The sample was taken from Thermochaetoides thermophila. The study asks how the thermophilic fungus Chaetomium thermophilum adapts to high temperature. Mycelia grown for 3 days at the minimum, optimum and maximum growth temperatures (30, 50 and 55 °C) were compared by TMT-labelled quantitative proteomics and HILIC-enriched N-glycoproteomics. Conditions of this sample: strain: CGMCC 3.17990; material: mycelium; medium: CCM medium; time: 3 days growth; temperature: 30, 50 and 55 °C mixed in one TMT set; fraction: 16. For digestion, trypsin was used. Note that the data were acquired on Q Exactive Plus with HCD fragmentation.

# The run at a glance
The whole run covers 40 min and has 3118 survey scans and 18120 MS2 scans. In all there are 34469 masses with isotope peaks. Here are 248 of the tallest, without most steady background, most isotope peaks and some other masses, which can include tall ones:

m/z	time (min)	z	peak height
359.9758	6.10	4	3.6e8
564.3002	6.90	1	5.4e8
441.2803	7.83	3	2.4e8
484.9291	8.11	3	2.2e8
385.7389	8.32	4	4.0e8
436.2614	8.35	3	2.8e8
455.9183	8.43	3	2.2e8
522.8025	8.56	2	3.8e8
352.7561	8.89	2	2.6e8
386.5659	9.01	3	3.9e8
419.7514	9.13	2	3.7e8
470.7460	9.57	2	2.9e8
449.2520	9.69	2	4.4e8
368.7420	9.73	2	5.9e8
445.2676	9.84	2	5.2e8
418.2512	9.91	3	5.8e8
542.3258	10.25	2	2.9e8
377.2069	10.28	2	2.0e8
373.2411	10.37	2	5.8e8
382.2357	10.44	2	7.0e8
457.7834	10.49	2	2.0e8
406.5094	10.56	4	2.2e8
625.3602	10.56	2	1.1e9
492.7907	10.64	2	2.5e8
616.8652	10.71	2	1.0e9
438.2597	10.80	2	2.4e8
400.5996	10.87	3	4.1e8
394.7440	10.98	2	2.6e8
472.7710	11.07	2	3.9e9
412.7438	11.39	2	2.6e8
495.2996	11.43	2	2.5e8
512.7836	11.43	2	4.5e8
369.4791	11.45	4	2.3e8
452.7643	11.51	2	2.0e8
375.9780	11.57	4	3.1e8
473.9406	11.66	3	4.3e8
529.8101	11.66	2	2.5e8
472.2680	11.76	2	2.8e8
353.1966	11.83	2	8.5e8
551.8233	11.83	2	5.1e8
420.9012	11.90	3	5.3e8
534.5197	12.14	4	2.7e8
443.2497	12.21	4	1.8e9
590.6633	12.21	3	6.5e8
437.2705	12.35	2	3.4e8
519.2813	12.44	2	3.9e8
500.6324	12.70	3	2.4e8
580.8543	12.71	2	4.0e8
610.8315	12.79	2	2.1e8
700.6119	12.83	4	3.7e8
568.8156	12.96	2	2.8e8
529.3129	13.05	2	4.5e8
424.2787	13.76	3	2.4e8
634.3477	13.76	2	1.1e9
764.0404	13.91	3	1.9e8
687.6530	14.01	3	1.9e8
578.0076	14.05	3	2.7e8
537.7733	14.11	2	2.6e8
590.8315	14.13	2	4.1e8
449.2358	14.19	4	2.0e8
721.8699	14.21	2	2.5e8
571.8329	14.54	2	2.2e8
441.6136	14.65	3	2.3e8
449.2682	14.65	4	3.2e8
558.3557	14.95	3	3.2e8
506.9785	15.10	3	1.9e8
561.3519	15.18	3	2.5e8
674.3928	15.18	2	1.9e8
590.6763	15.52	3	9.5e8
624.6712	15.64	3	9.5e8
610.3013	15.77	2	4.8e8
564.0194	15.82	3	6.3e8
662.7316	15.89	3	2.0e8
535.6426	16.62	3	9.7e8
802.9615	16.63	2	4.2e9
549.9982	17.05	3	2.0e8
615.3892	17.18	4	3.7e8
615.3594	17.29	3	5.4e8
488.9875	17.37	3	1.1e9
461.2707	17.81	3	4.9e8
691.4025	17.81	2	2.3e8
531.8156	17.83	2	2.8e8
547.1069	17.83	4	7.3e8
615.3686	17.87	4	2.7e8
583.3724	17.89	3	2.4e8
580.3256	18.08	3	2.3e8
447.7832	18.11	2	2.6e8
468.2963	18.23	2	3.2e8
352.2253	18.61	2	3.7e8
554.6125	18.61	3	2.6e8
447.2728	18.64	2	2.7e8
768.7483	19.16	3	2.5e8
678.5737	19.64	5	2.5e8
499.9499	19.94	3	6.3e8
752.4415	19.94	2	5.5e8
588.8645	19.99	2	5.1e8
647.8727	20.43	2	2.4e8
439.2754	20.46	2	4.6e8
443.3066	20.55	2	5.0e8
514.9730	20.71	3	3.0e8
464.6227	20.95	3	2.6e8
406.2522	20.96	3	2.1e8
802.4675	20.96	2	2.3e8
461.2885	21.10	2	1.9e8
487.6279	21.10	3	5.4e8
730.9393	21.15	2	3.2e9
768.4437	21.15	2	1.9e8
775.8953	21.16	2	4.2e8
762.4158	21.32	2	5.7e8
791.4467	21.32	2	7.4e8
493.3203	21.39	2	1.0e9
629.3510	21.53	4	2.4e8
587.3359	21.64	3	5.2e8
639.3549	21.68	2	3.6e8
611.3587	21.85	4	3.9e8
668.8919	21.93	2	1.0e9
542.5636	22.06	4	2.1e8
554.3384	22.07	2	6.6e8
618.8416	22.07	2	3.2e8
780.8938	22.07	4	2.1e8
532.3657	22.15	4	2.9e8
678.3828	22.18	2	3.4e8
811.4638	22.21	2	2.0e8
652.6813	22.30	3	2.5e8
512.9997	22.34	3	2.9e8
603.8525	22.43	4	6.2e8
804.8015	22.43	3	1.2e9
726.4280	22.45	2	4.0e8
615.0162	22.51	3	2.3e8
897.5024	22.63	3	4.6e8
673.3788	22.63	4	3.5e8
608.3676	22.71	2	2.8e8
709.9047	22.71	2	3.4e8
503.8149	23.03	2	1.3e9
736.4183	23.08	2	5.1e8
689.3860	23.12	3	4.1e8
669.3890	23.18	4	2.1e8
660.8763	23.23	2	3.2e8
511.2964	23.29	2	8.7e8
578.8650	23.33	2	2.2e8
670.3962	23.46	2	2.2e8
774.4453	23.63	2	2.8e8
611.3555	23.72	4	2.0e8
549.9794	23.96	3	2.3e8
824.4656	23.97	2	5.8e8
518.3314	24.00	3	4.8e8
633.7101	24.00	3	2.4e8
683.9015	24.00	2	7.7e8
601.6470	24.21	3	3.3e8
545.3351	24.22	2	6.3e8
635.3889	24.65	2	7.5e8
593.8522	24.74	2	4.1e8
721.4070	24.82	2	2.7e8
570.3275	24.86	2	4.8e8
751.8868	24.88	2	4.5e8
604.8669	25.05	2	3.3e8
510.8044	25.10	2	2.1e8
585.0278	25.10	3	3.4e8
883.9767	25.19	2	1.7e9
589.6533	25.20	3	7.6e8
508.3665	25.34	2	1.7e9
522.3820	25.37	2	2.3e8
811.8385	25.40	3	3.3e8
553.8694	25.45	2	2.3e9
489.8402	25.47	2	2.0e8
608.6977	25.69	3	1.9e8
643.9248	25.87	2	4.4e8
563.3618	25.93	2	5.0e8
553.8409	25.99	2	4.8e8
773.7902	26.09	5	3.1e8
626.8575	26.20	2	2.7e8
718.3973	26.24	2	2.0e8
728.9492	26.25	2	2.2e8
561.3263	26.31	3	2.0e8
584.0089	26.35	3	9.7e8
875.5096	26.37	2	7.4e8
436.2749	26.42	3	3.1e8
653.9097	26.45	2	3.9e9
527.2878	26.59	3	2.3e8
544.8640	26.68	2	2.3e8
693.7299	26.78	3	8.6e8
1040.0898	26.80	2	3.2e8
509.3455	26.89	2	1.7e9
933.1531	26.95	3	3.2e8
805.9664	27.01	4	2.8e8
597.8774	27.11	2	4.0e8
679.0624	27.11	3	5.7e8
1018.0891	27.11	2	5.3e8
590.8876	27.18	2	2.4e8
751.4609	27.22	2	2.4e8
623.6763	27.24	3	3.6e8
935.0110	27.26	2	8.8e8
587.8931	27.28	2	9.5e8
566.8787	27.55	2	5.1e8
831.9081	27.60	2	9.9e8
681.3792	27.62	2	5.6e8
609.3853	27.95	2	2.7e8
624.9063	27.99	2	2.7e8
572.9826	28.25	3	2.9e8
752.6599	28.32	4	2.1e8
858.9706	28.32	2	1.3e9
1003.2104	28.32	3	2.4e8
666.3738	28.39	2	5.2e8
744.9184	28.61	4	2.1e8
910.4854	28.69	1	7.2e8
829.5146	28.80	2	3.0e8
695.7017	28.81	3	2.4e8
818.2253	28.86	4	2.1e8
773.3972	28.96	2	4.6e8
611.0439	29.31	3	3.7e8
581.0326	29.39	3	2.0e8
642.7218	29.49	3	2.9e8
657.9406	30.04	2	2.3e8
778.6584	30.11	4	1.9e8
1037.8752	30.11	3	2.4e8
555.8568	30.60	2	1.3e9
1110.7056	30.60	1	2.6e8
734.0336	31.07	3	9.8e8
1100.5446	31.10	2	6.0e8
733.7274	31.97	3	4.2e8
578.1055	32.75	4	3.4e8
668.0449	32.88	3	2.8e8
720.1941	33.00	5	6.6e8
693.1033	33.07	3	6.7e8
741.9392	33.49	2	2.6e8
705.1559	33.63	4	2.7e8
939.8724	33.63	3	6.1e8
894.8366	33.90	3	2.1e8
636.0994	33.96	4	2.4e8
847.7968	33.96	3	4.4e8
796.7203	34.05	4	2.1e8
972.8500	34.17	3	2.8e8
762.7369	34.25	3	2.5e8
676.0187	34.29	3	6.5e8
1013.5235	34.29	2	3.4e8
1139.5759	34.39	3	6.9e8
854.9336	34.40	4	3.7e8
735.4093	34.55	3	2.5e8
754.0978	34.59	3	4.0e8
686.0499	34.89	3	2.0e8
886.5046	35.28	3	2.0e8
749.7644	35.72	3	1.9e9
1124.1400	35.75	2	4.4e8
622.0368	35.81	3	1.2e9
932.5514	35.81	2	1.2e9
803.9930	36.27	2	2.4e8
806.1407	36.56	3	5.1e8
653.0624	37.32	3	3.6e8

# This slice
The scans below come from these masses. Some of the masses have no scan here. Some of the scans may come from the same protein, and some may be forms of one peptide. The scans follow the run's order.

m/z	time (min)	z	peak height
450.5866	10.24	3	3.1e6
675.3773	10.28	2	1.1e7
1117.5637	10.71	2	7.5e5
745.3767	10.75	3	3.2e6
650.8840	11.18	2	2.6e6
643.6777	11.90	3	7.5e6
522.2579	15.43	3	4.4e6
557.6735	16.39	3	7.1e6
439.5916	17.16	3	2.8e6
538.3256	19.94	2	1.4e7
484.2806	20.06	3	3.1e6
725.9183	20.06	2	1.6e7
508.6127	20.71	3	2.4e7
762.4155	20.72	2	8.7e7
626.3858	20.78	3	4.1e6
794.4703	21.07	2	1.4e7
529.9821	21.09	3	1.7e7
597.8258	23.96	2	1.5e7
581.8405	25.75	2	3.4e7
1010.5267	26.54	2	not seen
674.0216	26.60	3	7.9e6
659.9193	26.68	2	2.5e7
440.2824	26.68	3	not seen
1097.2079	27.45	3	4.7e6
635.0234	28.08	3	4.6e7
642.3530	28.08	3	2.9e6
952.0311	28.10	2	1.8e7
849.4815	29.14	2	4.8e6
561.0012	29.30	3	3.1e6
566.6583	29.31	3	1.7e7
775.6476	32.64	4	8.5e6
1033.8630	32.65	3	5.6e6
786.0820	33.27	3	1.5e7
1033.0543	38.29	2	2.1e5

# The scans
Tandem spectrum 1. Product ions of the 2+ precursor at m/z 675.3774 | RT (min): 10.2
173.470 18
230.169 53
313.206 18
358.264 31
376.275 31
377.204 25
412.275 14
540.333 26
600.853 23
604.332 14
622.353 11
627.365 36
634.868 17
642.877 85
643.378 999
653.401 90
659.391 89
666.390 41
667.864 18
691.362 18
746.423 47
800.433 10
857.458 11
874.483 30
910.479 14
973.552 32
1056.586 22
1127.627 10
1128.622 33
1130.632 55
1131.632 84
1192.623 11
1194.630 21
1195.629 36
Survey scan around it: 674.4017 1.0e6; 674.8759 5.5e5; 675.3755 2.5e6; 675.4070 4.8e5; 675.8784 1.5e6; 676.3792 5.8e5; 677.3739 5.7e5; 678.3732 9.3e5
Top candidate: [TMT6plex]-M[Oxidation]VQSPGEK[TMT6plex] (prob. 90%)
Source protein: Inosine/uridine-preferring nucleoside hydrolase domain-containing protein (CTHT_0060110, G0SEY2, Chaetomium thermophilum)
Peak labels: 230.169 [tag ion], 358.264 [y1-H2O+], 376.275 [y1+], 377.204 [b1+], 412.275 [b2-CH4SO+], 540.333 [b3-CH4SO+], 604.332 [b3+], 627.365 [b4-CH4SO+], 643.378 [parent-CH4SO++], 659.391 [y4+], 691.362 [b4+], 746.423 [y5+], 857.458 [y6-NH3+], 874.483 [y6+], 910.479 [b7-CH4SO+], 973.552 [y7+]

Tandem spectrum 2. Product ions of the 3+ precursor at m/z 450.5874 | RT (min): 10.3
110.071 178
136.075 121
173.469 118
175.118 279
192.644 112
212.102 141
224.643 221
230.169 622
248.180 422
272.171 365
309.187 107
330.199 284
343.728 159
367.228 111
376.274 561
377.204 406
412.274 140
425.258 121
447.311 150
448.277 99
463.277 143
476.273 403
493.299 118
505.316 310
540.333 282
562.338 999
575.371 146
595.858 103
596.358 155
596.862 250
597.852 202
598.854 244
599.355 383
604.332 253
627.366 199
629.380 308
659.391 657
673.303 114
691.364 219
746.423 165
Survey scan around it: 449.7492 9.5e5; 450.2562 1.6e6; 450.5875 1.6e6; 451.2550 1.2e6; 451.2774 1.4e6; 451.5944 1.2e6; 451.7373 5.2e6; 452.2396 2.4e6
The same neutral mass as scan 1, at another charge and at about the same time. Shared peaks include scan 1's b1+, b3+, b4+, y1+, y4+ and y5+.
Top candidate: [TMT6plex]-M[Oxidation]VQSPGEK[TMT6plex] (prob. 99%)
Source protein: Inosine/uridine-preferring nucleoside hydrolase domain-containing protein (CTHT_0060110, G0SEY2, Chaetomium thermophilum)
Peak labels: 230.169 [tag ion], 330.199 [y4++], 376.274 [y1+], 377.204 [b1+], 412.274 [b2-CH4SO+], 448.277 [a2+], 476.273 [b2+], 505.316 [y2+], 540.333 [b3-CH4SO+], 562.338 [y3+], 604.332 [b3+], 627.366 [b4-CH4SO+], 659.391 [y4+], 691.364 [b4+], 746.423 [y5+]

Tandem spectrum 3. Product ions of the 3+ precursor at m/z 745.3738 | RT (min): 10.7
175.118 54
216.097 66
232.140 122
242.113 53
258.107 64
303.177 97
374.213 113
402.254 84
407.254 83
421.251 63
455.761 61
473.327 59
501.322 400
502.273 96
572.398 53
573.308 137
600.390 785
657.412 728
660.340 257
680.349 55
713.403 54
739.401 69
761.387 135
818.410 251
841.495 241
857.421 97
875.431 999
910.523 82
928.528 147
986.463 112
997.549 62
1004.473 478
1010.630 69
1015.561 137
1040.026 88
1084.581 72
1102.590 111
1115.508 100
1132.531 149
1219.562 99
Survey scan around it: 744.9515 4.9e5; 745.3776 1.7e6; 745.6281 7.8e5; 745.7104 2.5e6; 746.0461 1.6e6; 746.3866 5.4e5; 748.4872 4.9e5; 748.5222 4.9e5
Top candidate: [TMT6plex]-ATVVGPSSSSQEGGTSAQAAGR (prob. 99%)
Source protein: Putative nuclear fusion protein (CTHT_0053160, G0SDV8, Chaetomium thermophilum)
Peak labels: 175.118 [y1+], 216.097 [int(SQ)], 232.140 [y2+], 242.113 [int(GPS)], 258.107 [int(QE)], 303.177 [y3+], 374.213 [y4+], 402.254 [b2+], 473.327 [a3+], 501.322 [b3+], 502.273 [y5+], 572.398 [a4+], 573.308 [y6+], 600.390 [b4+], 657.412 [b5+], 660.340 [y7+], 761.387 [y8+], 818.410 [y9+], 841.495 [b7+], 857.421 [y10-H2O+], 875.431 [y10+], 910.523 [b8-H2O+], 928.528 [b8+], 986.463 [y11-H2O+], 997.549 [b9-H2O+], 1004.473 [y11+], 1015.561 [b9+], 1084.581 [b10-H2O+], 1102.590 [b10+], 1115.508 [y12-NH3+], 1132.531 [y12+], 1219.562 [y13+]

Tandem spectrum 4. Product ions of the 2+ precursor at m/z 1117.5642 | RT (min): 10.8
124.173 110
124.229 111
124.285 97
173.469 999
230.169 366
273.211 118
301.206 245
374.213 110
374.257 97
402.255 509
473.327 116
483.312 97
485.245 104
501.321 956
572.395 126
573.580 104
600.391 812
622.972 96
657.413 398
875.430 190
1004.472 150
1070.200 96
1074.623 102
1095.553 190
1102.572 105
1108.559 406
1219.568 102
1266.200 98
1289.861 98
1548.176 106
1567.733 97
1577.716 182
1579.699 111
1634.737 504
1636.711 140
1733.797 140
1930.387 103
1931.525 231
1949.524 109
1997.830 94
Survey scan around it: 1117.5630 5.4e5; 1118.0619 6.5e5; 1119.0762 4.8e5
Same neutral mass as scan 3, in a different charge state and at about the same time. The peaks in common include that scan's b2+, b3+, b4+, b5+, y4+, y10+, y11+ and y13+.
Top candidate: [TMT6plex]-ATVVGPSSSSQEGGTSAQAAGR (prob. 90%)
Source protein: Putative nuclear fusion protein (CTHT_0053160, G0SDV8, Chaetomium thermophilum)
Peak labels: 230.169 [tag ion], 273.211 [a1+], 301.206 [b1+], 374.213 [y4+], 374.257 [a2+], 402.255 [b2+], 473.327 [a3+], 483.312 [b3-H2O+], 485.245 [y5-NH3+], 501.321 [b3+], 572.395 [a4+], 600.391 [b4+], 657.413 [b5+], 875.430 [y10+], 1004.472 [y11+], 1108.559 [parent-H2O++], 1219.568 [y13+], 1577.716 [y17+], 1634.737 [y18+], 1733.797 [y19+]

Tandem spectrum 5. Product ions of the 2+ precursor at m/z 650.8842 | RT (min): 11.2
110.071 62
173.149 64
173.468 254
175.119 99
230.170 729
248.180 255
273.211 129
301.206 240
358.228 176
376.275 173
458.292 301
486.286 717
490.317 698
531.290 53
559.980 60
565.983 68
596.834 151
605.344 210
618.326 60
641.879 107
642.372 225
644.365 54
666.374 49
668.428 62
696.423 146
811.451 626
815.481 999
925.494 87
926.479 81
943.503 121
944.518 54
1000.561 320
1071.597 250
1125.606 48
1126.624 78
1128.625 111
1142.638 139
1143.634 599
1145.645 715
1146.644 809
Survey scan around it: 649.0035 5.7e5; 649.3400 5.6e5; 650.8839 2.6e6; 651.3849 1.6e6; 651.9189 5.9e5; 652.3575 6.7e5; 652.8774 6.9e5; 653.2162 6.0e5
Top candidate: [TMT6plex]-AGQPIDNK[TMT6plex] (prob. 99%)
Source protein: RNA helicase (CTHT_0009560, G0S0C8, Chaetomium thermophilum)
Peak labels: 230.170 [tag ion], 273.211 [a1+], 301.206 [b1+], 358.228 [b2+], 376.275 [y1+], 458.292 [a3+], 486.286 [b3+], 490.317 [y2+], 605.344 [y3+], 641.879 [parent-H2O++], 642.372 [parent-NH3++], 668.428 [a5+], 696.423 [b5+], 811.451 [b6+], 815.481 [y5+], 925.494 [b7+], 1000.561 [y7+]

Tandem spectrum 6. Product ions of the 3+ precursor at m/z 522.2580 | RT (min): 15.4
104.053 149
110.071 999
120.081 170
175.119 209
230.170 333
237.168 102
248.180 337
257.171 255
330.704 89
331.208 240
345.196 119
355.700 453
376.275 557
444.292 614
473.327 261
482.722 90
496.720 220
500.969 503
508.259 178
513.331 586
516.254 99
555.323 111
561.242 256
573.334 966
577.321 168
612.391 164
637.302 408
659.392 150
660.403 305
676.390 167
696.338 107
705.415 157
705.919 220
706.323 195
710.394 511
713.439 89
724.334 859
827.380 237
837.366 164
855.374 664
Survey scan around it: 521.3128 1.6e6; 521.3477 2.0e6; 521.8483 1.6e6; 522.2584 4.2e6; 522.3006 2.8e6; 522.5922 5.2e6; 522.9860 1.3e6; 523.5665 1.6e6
Top candidate: [TMT6plex]-DYESMHEIGVR (prob. 99%)
Source protein: 40S ribosomal protein s10-like protein (CTHT_0002610, G0RZD8, Chaetomium thermophilum)
Peak labels: 104.053 [Imm-M], 110.071 [Imm-H], 175.119 [y1+], 230.170 [tag ion], 331.208 [y3+], 345.196 [b1+], 355.700 [y6++], 444.292 [y4+], 496.720 [b6++], 508.259 [b2+], 516.254 [parent-H2O+++], 555.323 [y5-H2O+], 561.242 [b7++], 573.334 [y5+], 637.302 [b3+], 696.338 [a4+], 706.323 [b4-H2O+], 710.394 [y6+], 724.334 [b4+], 827.380 [a5+], 837.366 [b5-H2O+], 855.374 [b5+]

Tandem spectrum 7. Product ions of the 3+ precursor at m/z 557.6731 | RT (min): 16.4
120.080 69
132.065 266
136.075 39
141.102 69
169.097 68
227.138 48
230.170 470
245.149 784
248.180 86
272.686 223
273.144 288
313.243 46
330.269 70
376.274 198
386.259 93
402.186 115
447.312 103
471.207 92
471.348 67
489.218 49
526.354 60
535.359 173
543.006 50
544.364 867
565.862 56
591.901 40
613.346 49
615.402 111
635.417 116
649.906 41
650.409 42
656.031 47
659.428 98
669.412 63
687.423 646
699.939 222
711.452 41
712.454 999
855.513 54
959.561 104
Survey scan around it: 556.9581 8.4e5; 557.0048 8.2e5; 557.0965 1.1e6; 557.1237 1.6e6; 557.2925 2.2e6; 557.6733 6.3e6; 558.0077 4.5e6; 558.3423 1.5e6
Top candidate: unassigned

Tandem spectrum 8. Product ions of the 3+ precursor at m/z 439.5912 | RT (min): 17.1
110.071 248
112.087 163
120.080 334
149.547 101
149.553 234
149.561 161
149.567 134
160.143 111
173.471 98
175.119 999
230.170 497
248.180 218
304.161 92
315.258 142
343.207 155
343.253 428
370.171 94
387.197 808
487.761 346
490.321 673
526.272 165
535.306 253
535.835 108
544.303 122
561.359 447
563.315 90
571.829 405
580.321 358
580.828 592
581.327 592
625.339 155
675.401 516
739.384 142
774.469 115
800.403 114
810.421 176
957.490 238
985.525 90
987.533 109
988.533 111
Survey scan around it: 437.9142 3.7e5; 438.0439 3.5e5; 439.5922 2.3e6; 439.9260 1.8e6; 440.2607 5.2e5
Top candidate: [TMT6plex]-IFANVRPDR (prob. 99%)
Source protein: RNA helicase (CTHT_0009560, G0S0C8, Chaetomium thermophilum)
Peak labels: 112.087 [Imm-R-NH3], 120.080 [Imm-F], 175.119 [y1+], 230.170 [tag ion], 315.258 [a1+], 343.253 [b1+], 370.171 [y3-NH3+], 387.197 [y3+], 487.761 [y8++], 490.321 [b2+], 526.272 [y4-NH3+], 561.359 [b3+], 563.315 [b8-NH3++], 571.829 [b8++], 625.339 [y5-NH3+], 675.401 [b4+], 739.384 [y6-NH3+], 774.469 [b5+], 810.421 [y7-NH3+], 957.490 [y8-NH3+]

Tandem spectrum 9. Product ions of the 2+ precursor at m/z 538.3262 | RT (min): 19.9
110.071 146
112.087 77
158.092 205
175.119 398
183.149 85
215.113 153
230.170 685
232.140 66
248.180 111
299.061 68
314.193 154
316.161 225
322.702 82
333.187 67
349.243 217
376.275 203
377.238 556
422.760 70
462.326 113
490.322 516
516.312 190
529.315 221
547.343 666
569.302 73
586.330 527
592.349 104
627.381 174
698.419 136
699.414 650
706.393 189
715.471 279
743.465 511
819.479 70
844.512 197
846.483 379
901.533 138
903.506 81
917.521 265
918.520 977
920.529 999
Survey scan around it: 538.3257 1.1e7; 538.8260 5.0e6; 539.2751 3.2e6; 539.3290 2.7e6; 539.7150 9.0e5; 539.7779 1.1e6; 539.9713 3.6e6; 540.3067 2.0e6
Top candidate: [TMT6plex]-FIGPVTGR (prob. 99%)
Source protein: Putative nuclear fusion protein (CTHT_0053160, G0SDV8, Chaetomium thermophilum)
Peak labels: 112.087 [Imm-R-NH3], 158.092 [y1-NH3+], 175.119 [y1+], 215.113 [y2-NH3+], 230.170 [tag ion], 232.140 [y2+], 316.161 [y3-NH3+], 333.187 [y3+], 349.243 [a1+], 377.238 [b1+], 462.326 [a2+], 490.322 [b2+], 547.343 [b3+], 569.302 [y6-NH3+], 586.330 [y6+], 699.414 [y7+], 715.471 [a5+], 743.465 [b5+], 844.512 [b6+], 901.533 [b7+]

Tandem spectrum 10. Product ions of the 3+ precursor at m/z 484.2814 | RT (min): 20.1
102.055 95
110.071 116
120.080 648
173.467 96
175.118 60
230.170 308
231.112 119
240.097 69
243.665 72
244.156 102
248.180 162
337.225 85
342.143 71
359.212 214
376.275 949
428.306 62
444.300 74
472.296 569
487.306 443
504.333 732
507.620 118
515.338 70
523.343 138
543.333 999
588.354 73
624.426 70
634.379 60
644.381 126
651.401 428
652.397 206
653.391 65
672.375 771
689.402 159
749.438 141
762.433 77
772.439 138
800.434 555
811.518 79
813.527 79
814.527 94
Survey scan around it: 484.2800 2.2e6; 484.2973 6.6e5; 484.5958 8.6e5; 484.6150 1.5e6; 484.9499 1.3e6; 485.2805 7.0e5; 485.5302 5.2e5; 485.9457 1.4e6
Top candidate: [TMT6plex]-ELAEQFQK[TMT6plex] (prob. 99%)
Source protein: Sorting nexin-4 (CTHT_0073420, G0SHU6, Chaetomium thermophilum)
Peak labels: 102.055 [Imm-E], 120.080 [Imm-F], 230.170 [tag ion], 244.156 [y2-NH3++], 359.212 [b1+], 376.275 [y1+], 444.300 [a2+], 472.296 [b2+], 487.306 [y2-NH3+], 504.333 [y2+], 515.338 [a3+], 543.333 [b3+], 634.379 [y3-NH3+], 644.381 [a4+], 651.401 [y3+], 672.375 [b4+], 762.433 [y4-NH3+], 772.439 [a5+], 800.434 [b5+]

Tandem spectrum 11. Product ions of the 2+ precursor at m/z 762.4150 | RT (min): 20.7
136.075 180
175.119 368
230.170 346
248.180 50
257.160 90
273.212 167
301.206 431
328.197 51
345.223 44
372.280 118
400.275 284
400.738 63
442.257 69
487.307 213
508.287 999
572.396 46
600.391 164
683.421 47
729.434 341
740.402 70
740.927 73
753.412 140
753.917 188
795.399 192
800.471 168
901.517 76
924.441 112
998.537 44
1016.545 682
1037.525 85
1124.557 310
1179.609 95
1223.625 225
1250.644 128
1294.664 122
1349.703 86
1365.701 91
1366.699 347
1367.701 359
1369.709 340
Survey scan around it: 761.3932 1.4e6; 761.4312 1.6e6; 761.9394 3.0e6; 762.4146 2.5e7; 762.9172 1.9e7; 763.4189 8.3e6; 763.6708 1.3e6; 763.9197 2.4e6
Top candidate: [TMT6plex]-AVSLEATDYAVR (prob. 99%)
Source protein: Branched-chain-amino-acid aminotransferase (CTHT_0042870, G0SAN1, Chaetomium thermophilum)
Peak labels: 136.075 [Imm-Y], 175.119 [y1+], 230.170 [tag ion], 257.160 [y2-NH3+], 273.212 [a1+], 301.206 [b1+], 328.197 [y3-NH3+], 345.223 [y3+], 372.280 [a2+], 400.275 [b2+], 487.307 [b3+], 508.287 [y4+], 572.396 [a4+], 600.391 [b4+], 729.434 [b5+], 753.412 [parent-H2O++], 753.917 [parent-H2O++ isotope], 795.399 [y7+], 800.471 [b6+], 901.517 [b7+], 924.441 [y8+], 998.537 [b8-H2O+], 1016.545 [b8+], 1037.525 [y9+], 1124.557 [y10+], 1179.609 [b9+], 1223.625 [y11+], 1250.644 [b10+], 1349.703 [b11+]

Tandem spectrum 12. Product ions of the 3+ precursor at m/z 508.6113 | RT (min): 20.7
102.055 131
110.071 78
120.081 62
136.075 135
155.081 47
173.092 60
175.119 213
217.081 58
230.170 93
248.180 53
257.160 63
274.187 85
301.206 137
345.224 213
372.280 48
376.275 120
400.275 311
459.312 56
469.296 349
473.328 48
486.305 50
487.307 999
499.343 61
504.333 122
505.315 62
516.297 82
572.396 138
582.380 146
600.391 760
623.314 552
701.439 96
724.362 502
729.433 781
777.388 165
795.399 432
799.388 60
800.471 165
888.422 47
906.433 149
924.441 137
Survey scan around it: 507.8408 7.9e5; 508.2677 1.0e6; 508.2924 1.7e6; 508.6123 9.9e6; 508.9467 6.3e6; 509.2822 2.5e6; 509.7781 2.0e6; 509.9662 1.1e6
Same neutral mass as scan 11, in a different charge state and at about the same time. Recurring here: scan 11's b3+, b4+, b5+, b6+, y1+, y3+, y7+ and y8+.
Top candidate: [TMT6plex]-AVSLEATDYAVR (prob. 99%)
Source protein: Branched-chain-amino-acid aminotransferase (CTHT_0042870, G0SAN1, Chaetomium thermophilum)
Peak labels: 102.055 [Imm-E], 136.075 [Imm-Y], 155.081 [int(AT-H2O)], 173.092 [int(AT)], 175.119 [y1+], 217.081 [int(TD)], 230.170 [tag ion], 257.160 [y2-NH3+], 274.187 [y2+], 301.206 [b1+], 345.224 [y3+], 372.280 [a2+], 400.275 [b2+], 459.312 [a3+], 469.296 [b3-H2O+], 487.307 [b3+], 572.396 [a4+], 582.380 [b4-H2O+], 600.391 [b4+], 623.314 [y5+], 701.439 [a5+], 724.362 [y6+], 729.433 [b5+], 777.388 [y7-H2O+], 795.399 [y7+], 800.471 [b6+], 906.433 [y8-H2O+], 924.441 [y8+]

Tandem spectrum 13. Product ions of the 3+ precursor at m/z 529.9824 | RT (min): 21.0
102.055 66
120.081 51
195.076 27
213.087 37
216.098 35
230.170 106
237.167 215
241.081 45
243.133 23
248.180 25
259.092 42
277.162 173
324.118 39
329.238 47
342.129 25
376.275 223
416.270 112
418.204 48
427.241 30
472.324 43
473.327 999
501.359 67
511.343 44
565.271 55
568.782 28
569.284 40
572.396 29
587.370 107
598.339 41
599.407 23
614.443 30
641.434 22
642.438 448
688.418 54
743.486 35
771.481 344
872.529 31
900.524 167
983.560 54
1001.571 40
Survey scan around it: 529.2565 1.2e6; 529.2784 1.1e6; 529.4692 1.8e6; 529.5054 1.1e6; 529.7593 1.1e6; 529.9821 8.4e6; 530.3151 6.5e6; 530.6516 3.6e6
Top candidate: [TMT6plex]-VSIIEETNPK[TMT6plex] (prob. 99%)
Source protein: Alpha-1,4 glucan phosphorylase (CTHT_0039120, G0S3W5, Chaetomium thermophilum)
Peak labels: 102.055 [Imm-E], 216.098 [int(TN)], 230.170 [tag ion], 237.167 [y2++], 241.081 [int(EE-H2O)], 243.133 [int(IE)], 259.092 [int(EE)], 329.238 [b1+], 376.275 [y1+], 416.270 [b2+], 473.327 [y2+], 501.359 [a3+], 511.343 [b3-H2O+], 587.370 [y3+], 614.443 [a4+], 642.438 [b4+], 688.418 [y4+], 743.486 [a5+], 771.481 [b5+], 872.529 [a6+], 900.524 [b6+], 983.560 [b7-H2O+], 1001.571 [b7+]

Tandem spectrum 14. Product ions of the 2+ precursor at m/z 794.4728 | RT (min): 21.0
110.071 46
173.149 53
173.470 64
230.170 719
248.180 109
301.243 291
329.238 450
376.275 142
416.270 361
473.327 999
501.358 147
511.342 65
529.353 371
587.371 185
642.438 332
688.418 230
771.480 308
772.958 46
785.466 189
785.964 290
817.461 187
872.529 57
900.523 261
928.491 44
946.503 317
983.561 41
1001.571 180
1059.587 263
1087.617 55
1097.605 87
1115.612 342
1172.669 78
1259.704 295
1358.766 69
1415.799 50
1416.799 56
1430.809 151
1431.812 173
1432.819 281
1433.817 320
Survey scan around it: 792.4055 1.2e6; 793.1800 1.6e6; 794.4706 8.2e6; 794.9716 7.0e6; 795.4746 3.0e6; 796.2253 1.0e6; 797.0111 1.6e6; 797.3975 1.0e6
Same neutral mass as scan 13, at another charge and at about the same time. Recurring here: that scan's b4+, b5+, b6+, b7+, y1+, y2+, y3+ and y4+.
Top candidate: [TMT6plex]-VSIIEETNPK[TMT6plex] (prob. 99%)
Source protein: Alpha-1,4 glucan phosphorylase (CTHT_0039120, G0S3W5, Chaetomium thermophilum)
Peak labels: 230.170 [tag ion], 301.243 [a1+], 329.238 [b1+], 376.275 [y1+], 416.270 [b2+], 473.327 [y2+], 501.358 [a3+], 511.342 [b3-H2O+], 529.353 [b3+], 587.371 [y3+], 642.438 [b4+], 688.418 [y4+], 771.480 [b5+], 785.466 [parent-H2O++], 785.964 [parent-NH3++], 817.461 [y5+], 872.529 [a6+], 900.523 [b6+], 928.491 [y6-H2O+], 946.503 [y6+], 983.561 [b7-H2O+], 1001.571 [b7+], 1059.587 [y7+], 1087.617 [a8+], 1097.605 [b8-H2O+], 1115.612 [b8+], 1172.669 [y8+], 1259.704 [y9+]

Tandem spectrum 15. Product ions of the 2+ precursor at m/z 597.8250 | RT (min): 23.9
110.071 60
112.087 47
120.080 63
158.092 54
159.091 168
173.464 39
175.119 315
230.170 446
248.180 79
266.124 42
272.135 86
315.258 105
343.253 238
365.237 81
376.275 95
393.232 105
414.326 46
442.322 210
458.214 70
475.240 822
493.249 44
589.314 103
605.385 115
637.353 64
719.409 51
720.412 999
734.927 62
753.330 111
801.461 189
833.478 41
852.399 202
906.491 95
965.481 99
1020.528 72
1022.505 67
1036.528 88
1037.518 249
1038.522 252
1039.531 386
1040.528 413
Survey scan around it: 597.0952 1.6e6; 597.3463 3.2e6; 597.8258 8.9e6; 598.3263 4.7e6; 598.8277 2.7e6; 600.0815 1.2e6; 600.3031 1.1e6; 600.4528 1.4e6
Top candidate: [TMT6plex]-LVYDWNR (prob. 99%)
Source protein: Alpha-1,4 glucan phosphorylase (CTHT_0039120, G0S3W5, Chaetomium thermophilum)
Peak labels: 112.087 [Imm-R-NH3], 158.092 [y1-NH3+], 159.091 [Imm-W], 175.119 [y1+], 230.170 [tag ion], 272.135 [y2-NH3+], 315.258 [a1+], 343.253 [b1+], 414.326 [a2+], 442.322 [b2+], 458.214 [y3-NH3+], 475.240 [y3+], 589.314 [parent-NH3++], 605.385 [b3+], 720.412 [b4+], 753.330 [y5+], 852.399 [y6+], 906.491 [b5+], 1020.528 [b6+]

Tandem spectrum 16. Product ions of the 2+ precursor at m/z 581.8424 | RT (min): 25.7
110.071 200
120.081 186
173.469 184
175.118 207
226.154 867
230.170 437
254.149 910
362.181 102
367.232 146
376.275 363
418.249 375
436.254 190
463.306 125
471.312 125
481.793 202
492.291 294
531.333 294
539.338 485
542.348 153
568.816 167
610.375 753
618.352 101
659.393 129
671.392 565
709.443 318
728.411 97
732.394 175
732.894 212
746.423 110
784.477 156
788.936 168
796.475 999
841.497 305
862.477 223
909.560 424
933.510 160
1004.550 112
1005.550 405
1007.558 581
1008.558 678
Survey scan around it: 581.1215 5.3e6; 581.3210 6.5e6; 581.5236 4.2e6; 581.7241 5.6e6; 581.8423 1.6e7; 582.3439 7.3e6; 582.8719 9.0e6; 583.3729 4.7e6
Top candidate: [TMT6plex]-AGLAELGFR (prob. 99%)
Source protein: Alpha-1,4 glucan phosphorylase (CTHT_0039120, G0S3W5, Chaetomium thermophilum)
Peak labels: 120.081 [Imm-F], 175.118 [y1+], 230.170 [tag ion], 362.181 [y3-NH3+], 471.312 [b3+], 492.291 [y4+], 542.348 [b4+], 671.392 [b5+], 784.477 [b6+], 841.497 [b7+], 862.477 [y8+]

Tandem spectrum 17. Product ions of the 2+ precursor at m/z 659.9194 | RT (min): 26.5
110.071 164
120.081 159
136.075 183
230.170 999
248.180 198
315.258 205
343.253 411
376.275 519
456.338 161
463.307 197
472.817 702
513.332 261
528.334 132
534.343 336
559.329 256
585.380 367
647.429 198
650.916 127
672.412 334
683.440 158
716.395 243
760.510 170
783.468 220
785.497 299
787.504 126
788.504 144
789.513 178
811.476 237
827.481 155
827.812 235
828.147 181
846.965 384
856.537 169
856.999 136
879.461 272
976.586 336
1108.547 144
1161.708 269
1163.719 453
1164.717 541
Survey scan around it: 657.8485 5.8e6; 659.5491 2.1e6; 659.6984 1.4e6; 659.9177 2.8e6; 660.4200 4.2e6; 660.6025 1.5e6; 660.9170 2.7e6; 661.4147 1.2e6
Top candidate: [TMT6plex]-LSELIASK[TMT6plex] (prob. 99%)
Source protein: Alpha-1,4 glucan phosphorylase (CTHT_0039120, G0S3W5, Chaetomium thermophilum)
Peak labels: 230.170 [tag ion], 315.258 [a1+], 343.253 [b1+], 376.275 [y1+], 463.307 [y2+], 534.343 [y3+], 559.329 [b3+], 647.429 [y4+], 650.916 [parent-H2O++], 672.412 [b4+], 760.510 [y5+], 785.497 [b5+], 856.537 [b6+], 976.586 [y7+]

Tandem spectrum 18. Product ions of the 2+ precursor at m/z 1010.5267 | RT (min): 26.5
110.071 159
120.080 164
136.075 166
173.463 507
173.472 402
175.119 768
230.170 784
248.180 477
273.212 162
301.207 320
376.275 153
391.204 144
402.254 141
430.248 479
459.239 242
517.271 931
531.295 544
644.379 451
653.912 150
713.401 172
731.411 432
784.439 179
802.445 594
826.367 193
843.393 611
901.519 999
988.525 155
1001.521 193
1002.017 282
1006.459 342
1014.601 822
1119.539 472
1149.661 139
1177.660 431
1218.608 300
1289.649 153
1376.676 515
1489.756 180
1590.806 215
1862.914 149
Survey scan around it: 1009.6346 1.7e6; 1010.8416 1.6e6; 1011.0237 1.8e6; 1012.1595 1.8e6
Top candidate: [TMT6plex]-AETISAVLYPNDNLDR (prob. 99%)
Source protein: Alpha-1,4 glucan phosphorylase (CTHT_0039120, G0S3W5, Chaetomium thermophilum)
Peak labels: 136.075 [Imm-Y], 175.119 [y1+], 230.170 [tag ion], 273.212 [a1+], 301.207 [b1+], 402.254 [a2+], 430.248 [b2+], 517.271 [y4+], 531.295 [b3+], 644.379 [b4+], 713.401 [b5-H2O+], 731.411 [b5+], 784.439 [b6-H2O+], 802.445 [b6+], 826.367 [y7-NH3+], 843.393 [y7+], 901.519 [b7+], 1001.521 [parent-H2O++], 1002.017 [parent-NH3++], 1006.459 [y8+], 1014.601 [b8+], 1119.539 [y9+], 1149.661 [a9+], 1177.660 [b9+], 1218.608 [y10+], 1289.649 [y11+], 1376.676 [y12+], 1489.756 [y13+], 1590.806 [y14+]

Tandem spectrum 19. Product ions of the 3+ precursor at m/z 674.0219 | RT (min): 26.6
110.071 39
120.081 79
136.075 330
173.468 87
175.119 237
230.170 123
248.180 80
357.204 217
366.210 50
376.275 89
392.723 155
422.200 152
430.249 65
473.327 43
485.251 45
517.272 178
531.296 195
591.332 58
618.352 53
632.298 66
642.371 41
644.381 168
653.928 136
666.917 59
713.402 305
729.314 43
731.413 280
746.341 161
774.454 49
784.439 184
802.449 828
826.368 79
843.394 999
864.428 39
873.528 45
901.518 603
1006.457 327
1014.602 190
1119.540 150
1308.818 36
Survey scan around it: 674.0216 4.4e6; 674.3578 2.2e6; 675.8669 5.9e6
The same neutral mass as scan 18, in a different charge state and at about the same time. Recurring here: that scan's b6+, b7+, b8+, y1+, y4+, y7+, y8+ and y9+.
Top candidate: [TMT6plex]-AETISAVLYPNDNLDR (prob. 99%)
Source protein: Alpha-1,4 glucan phosphorylase (CTHT_0039120, G0S3W5, Chaetomium thermophilum)
Peak labels: 136.075 [Imm-Y], 175.119 [y1+], 230.170 [tag ion], 422.200 [y7++], 430.249 [b2+], 517.272 [y4+], 531.296 [b3+], 632.298 [y5+], 644.381 [b4+], 713.402 [b5-H2O+], 729.314 [y6-NH3+], 731.413 [b5+], 746.341 [y6+], 774.454 [a6+], 784.439 [b6-H2O+], 802.449 [b6+], 826.368 [y7-NH3+], 843.394 [y7+], 873.528 [a7+], 901.518 [b7+], 1006.457 [y8+], 1014.602 [b8+], 1119.540 [y9+]

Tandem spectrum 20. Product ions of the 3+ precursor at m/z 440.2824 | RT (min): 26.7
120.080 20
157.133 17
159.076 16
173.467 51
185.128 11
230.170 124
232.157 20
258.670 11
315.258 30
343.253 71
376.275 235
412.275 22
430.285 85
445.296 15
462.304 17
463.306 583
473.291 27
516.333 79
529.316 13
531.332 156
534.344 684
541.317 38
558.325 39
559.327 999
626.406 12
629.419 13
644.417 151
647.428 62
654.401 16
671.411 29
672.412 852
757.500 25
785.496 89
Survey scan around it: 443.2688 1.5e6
Same neutral mass as scan 17, in a different charge state and at about the same time. The peaks in common include scan 17's b1+, b3+, b4+, b5+, y1+, y2+, y3+ and y4+.
Top candidate: [TMT6plex]-LSELIASK[TMT6plex] (prob. 99%)
Source protein: Alpha-1,4 glucan phosphorylase (CTHT_0039120, G0S3W5, Chaetomium thermophilum)
Peak labels: 157.133 [int(IA-CO)], 159.076 [int(AS)], 185.128 [int(IA)], 230.170 [tag ion], 232.157 [y2++], 258.670 [y3-H2O++], 315.258 [a1+], 343.253 [b1+], 376.275 [y1+], 412.275 [b2-H2O+], 430.285 [b2+], 445.296 [y2-H2O+], 463.306 [y2+], 516.333 [y3-H2O+], 531.332 [a3+], 534.344 [y3+], 541.317 [b3-H2O+], 559.327 [b3+], 629.419 [y4-H2O+], 644.417 [a4+], 647.428 [y4+], 654.401 [b4-H2O+], 672.412 [b4+], 757.500 [a5+], 785.496 [b5+]

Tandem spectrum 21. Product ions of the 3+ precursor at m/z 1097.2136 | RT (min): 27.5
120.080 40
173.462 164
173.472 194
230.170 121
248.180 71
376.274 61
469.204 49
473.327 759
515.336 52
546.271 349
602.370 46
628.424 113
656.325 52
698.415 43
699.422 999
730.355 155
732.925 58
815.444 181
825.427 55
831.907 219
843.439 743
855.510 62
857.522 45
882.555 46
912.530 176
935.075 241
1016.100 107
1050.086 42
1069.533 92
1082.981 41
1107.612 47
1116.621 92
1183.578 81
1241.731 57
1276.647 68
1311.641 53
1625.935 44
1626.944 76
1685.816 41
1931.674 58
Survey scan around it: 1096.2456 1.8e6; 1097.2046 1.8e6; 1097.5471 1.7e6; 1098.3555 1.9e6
Top candidate: [TMT6plex]-SNDPSLPENQC[Carbamidomethyl]TLSQLC[Carbamidomethyl]GFGGVPEPK[TMT6plex] (prob. 99%)
Source protein: Rhomboid-type serine protease (CTHT_0066450, G0SGI5, Chaetomium thermophilum)
Peak labels: 120.080 [Imm-F], 230.170 [tag ion], 376.274 [y1+], 469.204 [int(PENQ)], 473.327 [y2+], 546.271 [b3+], 602.370 [y3+], 699.422 [y4+], 730.355 [b5+], 815.444 [a6+], 825.427 [b6-H2O+], 843.439 [b6+], 855.510 [y6+], 912.530 [y7+], 1069.533 [b8+], 1116.621 [y9+], 1183.578 [b9+], 1276.647 [y10+], 1311.641 [b10+]

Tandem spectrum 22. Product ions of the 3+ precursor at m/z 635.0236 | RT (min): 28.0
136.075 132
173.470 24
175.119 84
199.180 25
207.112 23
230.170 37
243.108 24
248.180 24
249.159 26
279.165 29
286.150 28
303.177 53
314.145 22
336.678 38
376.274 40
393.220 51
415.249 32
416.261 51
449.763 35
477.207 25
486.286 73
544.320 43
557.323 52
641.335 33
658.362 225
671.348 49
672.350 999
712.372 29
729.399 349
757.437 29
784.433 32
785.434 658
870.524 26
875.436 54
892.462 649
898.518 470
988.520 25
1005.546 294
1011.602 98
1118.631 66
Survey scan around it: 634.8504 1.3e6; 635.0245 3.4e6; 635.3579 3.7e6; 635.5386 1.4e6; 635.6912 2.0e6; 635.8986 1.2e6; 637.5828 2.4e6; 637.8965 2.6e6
Top candidate: [TMT6plex]-GQAADILIYANQIQR (prob. 99%)
Source protein: ATP-dependent Clp protease proteolytic subunit (CTHT_0068390, G0SH21, Chaetomium thermophilum)
Peak labels: 136.075 [Imm-Y], 175.119 [y1+], 230.170 [tag ion], 243.108 [int(NQ)], 286.150 [y2-NH3+], 303.177 [y2+], 314.145 [int(ANQ)], 415.249 [b2+], 416.261 [y3+], 477.207 [int(YANQ)], 486.286 [b3+], 544.320 [y4+], 557.323 [b4+], 641.335 [y5-NH3+], 658.362 [y5+], 672.350 [b5+], 712.372 [y6-NH3+], 729.399 [y6+], 757.437 [a6+], 785.434 [b6+], 870.524 [a7+], 875.436 [y7-NH3+], 892.462 [y7+], 898.518 [b7+], 988.520 [y8-NH3+], 1005.546 [y8+], 1011.602 [b8+], 1118.631 [y9+]

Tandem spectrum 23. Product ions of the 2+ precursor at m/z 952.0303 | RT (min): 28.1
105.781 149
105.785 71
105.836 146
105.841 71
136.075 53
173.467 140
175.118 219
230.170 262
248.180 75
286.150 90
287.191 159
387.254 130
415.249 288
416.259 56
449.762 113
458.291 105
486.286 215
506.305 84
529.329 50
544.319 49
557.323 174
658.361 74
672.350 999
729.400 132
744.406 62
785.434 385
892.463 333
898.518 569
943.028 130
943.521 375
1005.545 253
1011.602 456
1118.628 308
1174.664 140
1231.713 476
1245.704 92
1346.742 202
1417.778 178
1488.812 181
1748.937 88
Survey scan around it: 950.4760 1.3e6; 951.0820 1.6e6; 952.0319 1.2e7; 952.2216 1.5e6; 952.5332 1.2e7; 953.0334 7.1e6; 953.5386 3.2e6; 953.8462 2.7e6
Same neutral mass as scan 22, in a different charge state and at about the same time. Shared peaks include scan 22's y1+, y3+, y4+, y5+, y6+, y7+, y8+ and y9+.
Top candidate: [TMT6plex]-GQAADILIYANQIQR (prob. 99%)
Source protein: ATP-dependent Clp protease proteolytic subunit (CTHT_0068390, G0SH21, Chaetomium thermophilum)
Peak labels: 136.075 [Imm-Y], 175.118 [y1+], 230.170 [tag ion], 286.150 [y2-NH3+], 287.191 [b1+], 387.254 [a2+], 415.249 [b2+], 416.259 [y3+], 458.291 [a3+], 486.286 [b3+], 529.329 [a4+], 544.319 [y4+], 557.323 [b4+], 658.361 [y5+], 672.350 [b5+], 729.400 [y6+], 785.434 [b6+], 892.463 [y7+], 898.518 [b7+], 943.028 [parent-H2O++], 943.521 [parent-NH3++], 1005.545 [y8+], 1011.602 [b8+], 1118.628 [y9+], 1174.664 [b9+], 1231.713 [y10+], 1245.704 [b10+], 1346.742 [y11+], 1417.778 [y12+], 1488.812 [y13+]

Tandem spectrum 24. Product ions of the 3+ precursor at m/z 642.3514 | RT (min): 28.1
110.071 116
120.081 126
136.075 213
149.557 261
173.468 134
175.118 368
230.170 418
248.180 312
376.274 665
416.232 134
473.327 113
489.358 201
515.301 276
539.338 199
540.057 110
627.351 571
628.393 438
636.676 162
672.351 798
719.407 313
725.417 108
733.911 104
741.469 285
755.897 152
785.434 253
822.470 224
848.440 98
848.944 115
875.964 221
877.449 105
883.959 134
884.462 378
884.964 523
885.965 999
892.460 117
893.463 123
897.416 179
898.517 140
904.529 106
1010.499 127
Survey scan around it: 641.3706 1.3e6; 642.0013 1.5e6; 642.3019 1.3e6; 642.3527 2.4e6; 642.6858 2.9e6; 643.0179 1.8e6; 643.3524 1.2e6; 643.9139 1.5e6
Top candidate: unidentified

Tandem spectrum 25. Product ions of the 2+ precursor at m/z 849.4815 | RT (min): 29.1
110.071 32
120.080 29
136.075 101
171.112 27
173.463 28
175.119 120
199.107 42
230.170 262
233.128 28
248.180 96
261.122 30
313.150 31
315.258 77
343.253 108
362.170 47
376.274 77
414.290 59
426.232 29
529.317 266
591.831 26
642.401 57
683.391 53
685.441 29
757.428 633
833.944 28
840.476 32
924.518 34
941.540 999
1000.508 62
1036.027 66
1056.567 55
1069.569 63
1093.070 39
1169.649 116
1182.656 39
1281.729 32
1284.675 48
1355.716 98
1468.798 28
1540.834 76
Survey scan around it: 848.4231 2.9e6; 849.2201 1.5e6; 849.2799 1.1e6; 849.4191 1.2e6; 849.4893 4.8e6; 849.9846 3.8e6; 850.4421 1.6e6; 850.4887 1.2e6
Top candidate: [TMT6plex]-LADIDPSQLVIER (prob. 99%)
Source protein: Branched-chain-amino-acid aminotransferase (CTHT_0042870, G0SAN1, Chaetomium thermophilum)
Peak labels: 175.119 [y1+], 230.170 [tag ion], 313.150 [int(PSQ)], 315.258 [a1+], 343.253 [b1+], 414.290 [b2+], 426.232 [int(PSQL)], 529.317 [b3+], 642.401 [b4+], 757.428 [b5+], 840.476 [parent-H2O++], 924.518 [y8-NH3+], 941.540 [y8+], 1056.567 [y9+], 1069.569 [b8+], 1169.649 [y10+], 1182.656 [b9+], 1281.729 [b10+], 1284.675 [y11+], 1355.716 [y12+]

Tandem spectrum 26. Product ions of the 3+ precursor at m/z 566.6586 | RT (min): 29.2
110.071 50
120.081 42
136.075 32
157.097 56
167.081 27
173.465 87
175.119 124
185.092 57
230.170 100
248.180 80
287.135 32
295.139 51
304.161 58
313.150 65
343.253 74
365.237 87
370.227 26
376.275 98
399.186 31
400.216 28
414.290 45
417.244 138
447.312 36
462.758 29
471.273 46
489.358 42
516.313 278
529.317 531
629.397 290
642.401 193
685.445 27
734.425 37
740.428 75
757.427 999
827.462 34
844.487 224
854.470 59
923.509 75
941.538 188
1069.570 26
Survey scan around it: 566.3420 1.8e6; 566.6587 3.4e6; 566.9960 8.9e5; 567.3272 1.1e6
Same neutral mass as scan 25, in a different charge state and at about the same time. The peaks in common include scan 25's b1+, b2+, b3+, b4+, b5+, b8+, y1+ and y8+.
Top candidate: [TMT6plex]-LADIDPSQLVIER (prob. 99%)
Source protein: Branched-chain-amino-acid aminotransferase (CTHT_0042870, G0SAN1, Chaetomium thermophilum)
Peak labels: 157.097 [int(PS-CO)], 167.081 [int(PS-H2O)], 175.119 [y1+], 185.092 [int(PS)], 230.170 [tag ion], 287.135 [y2-NH3+], 295.139 [int(PSQ-H2O)], 304.161 [y2+], 313.150 [int(PSQ)], 343.253 [b1+], 370.227 [y6-H2O++], 400.216 [y3-NH3+], 414.290 [b2+], 417.244 [y3+], 462.758 [y8-NH3++], 471.273 [y8++], 516.313 [y4+], 529.317 [b3+], 629.397 [y5+], 642.401 [b4+], 740.428 [y6-NH3+], 757.427 [b5+], 827.462 [y7-NH3+], 844.487 [y7+], 923.509 [b7-H2O+], 941.538 [y8+], 1069.570 [b8+]

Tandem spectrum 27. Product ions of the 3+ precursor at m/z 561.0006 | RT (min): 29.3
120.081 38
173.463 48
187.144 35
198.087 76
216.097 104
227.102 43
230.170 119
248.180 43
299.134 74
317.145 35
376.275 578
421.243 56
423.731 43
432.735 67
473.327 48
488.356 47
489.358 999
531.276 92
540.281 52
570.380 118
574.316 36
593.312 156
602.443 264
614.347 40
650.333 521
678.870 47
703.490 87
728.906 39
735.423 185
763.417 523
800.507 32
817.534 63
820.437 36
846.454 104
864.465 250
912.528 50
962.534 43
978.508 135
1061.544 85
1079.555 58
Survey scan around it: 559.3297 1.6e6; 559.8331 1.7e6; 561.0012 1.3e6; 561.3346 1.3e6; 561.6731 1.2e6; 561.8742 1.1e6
Top candidate: [TMT6plex]-FTDGITNTLLK[TMT6plex] (prob. 99%)
Source protein: ethanolamine kinase (CTHT_0009900, G0S0G1, Chaetomium thermophilum)
Peak labels: 120.081 [Imm-F], 198.087 [int(TN-H2O)], 216.097 [int(TN)], 230.170 [tag ion], 299.134 [int(TNT-H2O)], 317.145 [int(TNT)], 376.275 [y1+], 489.358 [y2+], 593.312 [b3+], 602.443 [y3+], 650.333 [b4+], 703.490 [y4+], 735.423 [a5+], 763.417 [b5+], 800.507 [y5-NH3+], 817.534 [y5+], 846.454 [b6-H2O+], 864.465 [b6+], 978.508 [b7+], 1061.544 [b8-H2O+], 1079.555 [b8+]

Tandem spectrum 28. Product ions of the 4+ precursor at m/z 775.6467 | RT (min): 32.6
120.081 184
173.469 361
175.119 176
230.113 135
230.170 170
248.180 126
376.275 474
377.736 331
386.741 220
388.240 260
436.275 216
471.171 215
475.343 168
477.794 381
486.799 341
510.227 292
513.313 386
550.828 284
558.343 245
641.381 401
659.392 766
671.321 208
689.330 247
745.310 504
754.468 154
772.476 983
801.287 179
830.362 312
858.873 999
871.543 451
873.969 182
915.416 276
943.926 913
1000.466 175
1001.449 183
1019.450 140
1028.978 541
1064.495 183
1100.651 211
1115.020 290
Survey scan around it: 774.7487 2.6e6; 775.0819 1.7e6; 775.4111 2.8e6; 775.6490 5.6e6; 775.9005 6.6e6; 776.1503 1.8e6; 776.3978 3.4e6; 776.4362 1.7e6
Top candidate: [TMT6plex]-ASVATLVTAGLGLGGIPEEDGTGDGEDGRR (prob. 99%)
Source protein: Vacuolar protein sorting-associated protein 17 (CTHT_0037840, G0S876, Chaetomium thermophilum)
Peak labels: 175.119 [y1+], 230.113 [int(TAG)], 230.170 [tag ion], 388.240 [b2+], 471.171 [int(PEED)], 510.227 [y10++], 558.343 [b4+], 641.381 [b5-H2O+], 659.392 [b5+], 671.321 [y6-H2O+], 689.330 [y6+], 745.310 [y14++], 754.468 [b6-H2O+], 772.476 [b6+], 830.362 [y16++], 858.873 [y17++], 871.543 [b7+], 915.416 [y18++], 943.926 [y19++], 1000.466 [y20++], 1019.450 [y10+], 1028.978 [y21++], 1064.495 [y22++], 1100.651 [b10+], 1115.020 [y23++]

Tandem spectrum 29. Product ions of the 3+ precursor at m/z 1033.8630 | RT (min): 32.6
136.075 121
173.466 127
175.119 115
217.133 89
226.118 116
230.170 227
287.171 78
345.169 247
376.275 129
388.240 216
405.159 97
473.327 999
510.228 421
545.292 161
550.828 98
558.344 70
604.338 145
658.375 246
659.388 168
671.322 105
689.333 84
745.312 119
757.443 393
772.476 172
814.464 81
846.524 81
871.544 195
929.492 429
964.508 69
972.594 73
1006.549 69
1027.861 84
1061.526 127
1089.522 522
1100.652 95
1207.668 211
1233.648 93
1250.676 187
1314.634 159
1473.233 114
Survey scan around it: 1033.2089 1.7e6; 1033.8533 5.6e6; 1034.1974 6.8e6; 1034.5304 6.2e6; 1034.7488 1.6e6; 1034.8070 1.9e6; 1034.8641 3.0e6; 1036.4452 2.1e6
The same neutral mass as scan 28, at another charge and at about the same time. Shared peaks include that scan's b5+, b6+, b7+, b10+, y1+, y6+, y10++ and y14++.
Top candidate: [TMT6plex]-ASVATLVTAGLGLGGIPEEDGTGDGEDGRR (prob. 90%)
Source protein: Vacuolar protein sorting-associated protein 17 (CTHT_0037840, G0S876, Chaetomium thermophilum)
Peak labels: 175.119 [y1+], 230.170 [tag ion], 345.169 [y6++], 388.240 [b2+], 510.228 [y10++], 558.344 [b4+], 659.388 [b5+], 671.322 [y6-H2O+], 689.333 [y6+], 745.312 [y14++], 772.476 [b6+], 871.544 [b7+], 972.594 [b8+], 1027.861 [parent-H2O+++], 1100.652 [b10+]

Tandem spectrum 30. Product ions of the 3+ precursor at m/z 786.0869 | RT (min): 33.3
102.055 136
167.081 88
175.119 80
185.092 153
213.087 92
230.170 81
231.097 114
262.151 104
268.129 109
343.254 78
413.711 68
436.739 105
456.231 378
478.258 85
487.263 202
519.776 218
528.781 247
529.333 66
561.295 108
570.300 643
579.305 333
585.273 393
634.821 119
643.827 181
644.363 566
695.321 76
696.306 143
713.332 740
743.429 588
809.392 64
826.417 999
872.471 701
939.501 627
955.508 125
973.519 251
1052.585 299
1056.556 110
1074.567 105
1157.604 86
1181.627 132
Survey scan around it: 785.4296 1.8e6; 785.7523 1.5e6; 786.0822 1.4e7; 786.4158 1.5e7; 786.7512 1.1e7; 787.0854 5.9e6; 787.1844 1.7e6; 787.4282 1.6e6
Top candidate: [TMT6plex]-LWDVETTTELLLQEGHSR (prob. 90%)
Source protein: Pre-mRNA processing factor 4 (PRP4)-like domain-containing protein (CTHT_0054790, G0SBU2, Chaetomium thermophilum)
Peak labels: 102.055 [Imm-E], 175.119 [y1+], 213.087 [int(ET-H2O)], 230.170 [tag ion], 231.097 [int(ET)], 262.151 [y2+], 343.254 [b1+], 413.711 [y7++], 456.231 [y4+], 529.333 [b2+], 585.273 [y5+], 644.363 [b3+], 695.321 [y6-H2O+], 696.306 [y6-NH3+], 713.332 [y6+], 743.429 [b4+], 809.392 [y7-NH3+], 826.417 [y7+], 872.471 [b5+], 939.501 [y8+], 955.508 [b6-H2O+], 973.519 [b6+], 1052.585 [y9+], 1056.556 [b7-H2O+], 1074.567 [b7+], 1157.604 [b8-H2O+], 1181.627 [y10+]

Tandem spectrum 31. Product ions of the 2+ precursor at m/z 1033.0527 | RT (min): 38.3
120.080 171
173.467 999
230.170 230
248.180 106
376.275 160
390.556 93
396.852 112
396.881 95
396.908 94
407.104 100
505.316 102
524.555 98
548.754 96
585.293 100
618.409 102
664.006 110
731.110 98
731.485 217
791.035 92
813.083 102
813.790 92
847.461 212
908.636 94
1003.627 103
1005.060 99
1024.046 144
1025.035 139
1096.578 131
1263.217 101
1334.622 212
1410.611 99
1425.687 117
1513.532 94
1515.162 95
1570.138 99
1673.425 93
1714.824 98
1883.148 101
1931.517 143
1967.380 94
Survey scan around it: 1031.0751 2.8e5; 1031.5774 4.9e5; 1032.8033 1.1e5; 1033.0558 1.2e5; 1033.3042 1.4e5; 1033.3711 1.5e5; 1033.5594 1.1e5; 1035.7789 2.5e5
Top candidate: none found

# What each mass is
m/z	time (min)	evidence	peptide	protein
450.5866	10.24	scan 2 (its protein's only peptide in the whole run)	[TMT6plex]-M[Oxidation]VQSPGEK[TMT6plex]	Inosine/uridine-preferring nucleoside hydrolase domain-containing protein (G0SEY2) (rests on one peptide)
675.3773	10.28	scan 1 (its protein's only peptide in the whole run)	[TMT6plex]-M[Oxidation]VQSPGEK[TMT6plex]	Inosine/uridine-preferring nucleoside hydrolase domain-containing protein (G0SEY2) (rests on one peptide)
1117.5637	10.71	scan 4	[TMT6plex]-ATVVGPSSSSQEGGTSAQAAGR	Putative nuclear fusion protein (G0SDV8)
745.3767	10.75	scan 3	[TMT6plex]-ATVVGPSSSSQEGGTSAQAAGR	Putative nuclear fusion protein (G0SDV8)
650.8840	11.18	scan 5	[TMT6plex]-AGQPIDNK[TMT6plex]	RNA helicase (G0S0C8)
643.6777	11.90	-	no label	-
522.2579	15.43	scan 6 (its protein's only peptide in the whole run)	[TMT6plex]-DYESMHEIGVR	40S ribosomal protein s10-like protein (G0RZD8) (rests on one peptide)
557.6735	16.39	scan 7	no label	-
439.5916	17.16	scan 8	[TMT6plex]-IFANVRPDR	RNA helicase (G0S0C8)
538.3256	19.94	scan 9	[TMT6plex]-FIGPVTGR	Putative nuclear fusion protein (G0SDV8)
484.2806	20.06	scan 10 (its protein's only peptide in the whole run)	[TMT6plex]-ELAEQFQK[TMT6plex]	Sorting nexin-4 (G0SHU6) (rests on one peptide)
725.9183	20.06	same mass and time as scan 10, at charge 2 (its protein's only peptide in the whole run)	[TMT6plex]-ELAEQFQK[TMT6plex]	Sorting nexin-4 (G0SHU6) (rests on one peptide)
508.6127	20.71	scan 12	[TMT6plex]-AVSLEATDYAVR	Branched-chain-amino-acid aminotransferase (G0SAN1)
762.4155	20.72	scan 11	[TMT6plex]-AVSLEATDYAVR	Branched-chain-amino-acid aminotransferase (G0SAN1)
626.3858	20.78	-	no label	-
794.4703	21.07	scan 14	[TMT6plex]-VSIIEETNPK[TMT6plex]	Alpha-1,4 glucan phosphorylase (G0S3W5)
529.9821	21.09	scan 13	[TMT6plex]-VSIIEETNPK[TMT6plex]	Alpha-1,4 glucan phosphorylase (G0S3W5)
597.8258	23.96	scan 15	[TMT6plex]-LVYDWNR	Alpha-1,4 glucan phosphorylase (G0S3W5)
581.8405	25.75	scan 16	[TMT6plex]-AGLAELGFR	Alpha-1,4 glucan phosphorylase (G0S3W5)
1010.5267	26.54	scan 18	[TMT6plex]-AETISAVLYPNDNLDR	Alpha-1,4 glucan phosphorylase (G0S3W5)
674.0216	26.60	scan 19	[TMT6plex]-AETISAVLYPNDNLDR	Alpha-1,4 glucan phosphorylase (G0S3W5)
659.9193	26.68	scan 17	[TMT6plex]-LSELIASK[TMT6plex]	Alpha-1,4 glucan phosphorylase (G0S3W5)
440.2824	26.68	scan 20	[TMT6plex]-LSELIASK[TMT6plex]	Alpha-1,4 glucan phosphorylase (G0S3W5)
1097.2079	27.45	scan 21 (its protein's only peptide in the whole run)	[TMT6plex]-SNDPSLPENQC[Carbamidomethyl]TLSQLC[Carbamidomethyl]GFGGVPEPK[TMT6plex]	Rhomboid-type serine protease (G0SGI5) (rests on one peptide)
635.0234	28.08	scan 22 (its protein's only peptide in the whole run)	[TMT6plex]-GQAADILIYANQIQR	ATP-dependent Clp protease proteolytic subunit (G0SH21) (rests on one peptide)
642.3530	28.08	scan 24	no label	-
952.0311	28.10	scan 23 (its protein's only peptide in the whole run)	[TMT6plex]-GQAADILIYANQIQR	ATP-dependent Clp protease proteolytic subunit (G0SH21) (rests on one peptide)
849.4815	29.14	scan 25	[TMT6plex]-LADIDPSQLVIER	Branched-chain-amino-acid aminotransferase (G0SAN1)
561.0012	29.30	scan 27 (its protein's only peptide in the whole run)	[TMT6plex]-FTDGITNTLLK[TMT6plex]	ethanolamine kinase (G0S0G1) (rests on one peptide)
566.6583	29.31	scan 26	[TMT6plex]-LADIDPSQLVIER	Branched-chain-amino-acid aminotransferase (G0SAN1)
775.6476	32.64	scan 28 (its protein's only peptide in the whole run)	[TMT6plex]-ASVATLVTAGLGLGGIPEEDGTGDGEDGRR	Vacuolar protein sorting-associated protein 17 (G0S876) (rests on one peptide)
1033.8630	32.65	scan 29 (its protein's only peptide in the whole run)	[TMT6plex]-ASVATLVTAGLGLGGIPEEDGTGDGEDGRR	Vacuolar protein sorting-associated protein 17 (G0S876) (rests on one peptide)
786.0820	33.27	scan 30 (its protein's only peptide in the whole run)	[TMT6plex]-LWDVETTTELLLQEGHSR	Pre-mRNA processing factor 4 (PRP4)-like domain-containing protein (G0SBU2) (rests on one peptide)
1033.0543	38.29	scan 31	no label	-

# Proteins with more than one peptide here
- Scans 3, 4 and 9: 2 peptides of Putative nuclear fusion protein (CTHT_0053160, G0SDV8, Chaetomium thermophilum). These scans cover residues 203-210 and 729-750 of its 925 residues.
- Scans 5 and 8: 2 peptides of RNA helicase (CTHT_0009560, G0S0C8, Chaetomium thermophilum). These scans cover residues 751-759 and 1083-1090 of its 1198 residues.
- Scans 11, 12, 25 and 26: 2 peptides of Branched-chain-amino-acid aminotransferase (CTHT_0042870, G0SAN1, Chaetomium thermophilum). These scans cover residues 46-58 and 224-235 of its 414 residues.
- Scans 13, 14, 15, 16, 17, 18, 19 and 20: 5 peptides of Alpha-1,4 glucan phosphorylase (CTHT_0039120, G0S3W5, Chaetomium thermophilum). These scans cover residues 114-120, 161-169, 328-343, 476-485 and 548-555 of its 885 residues.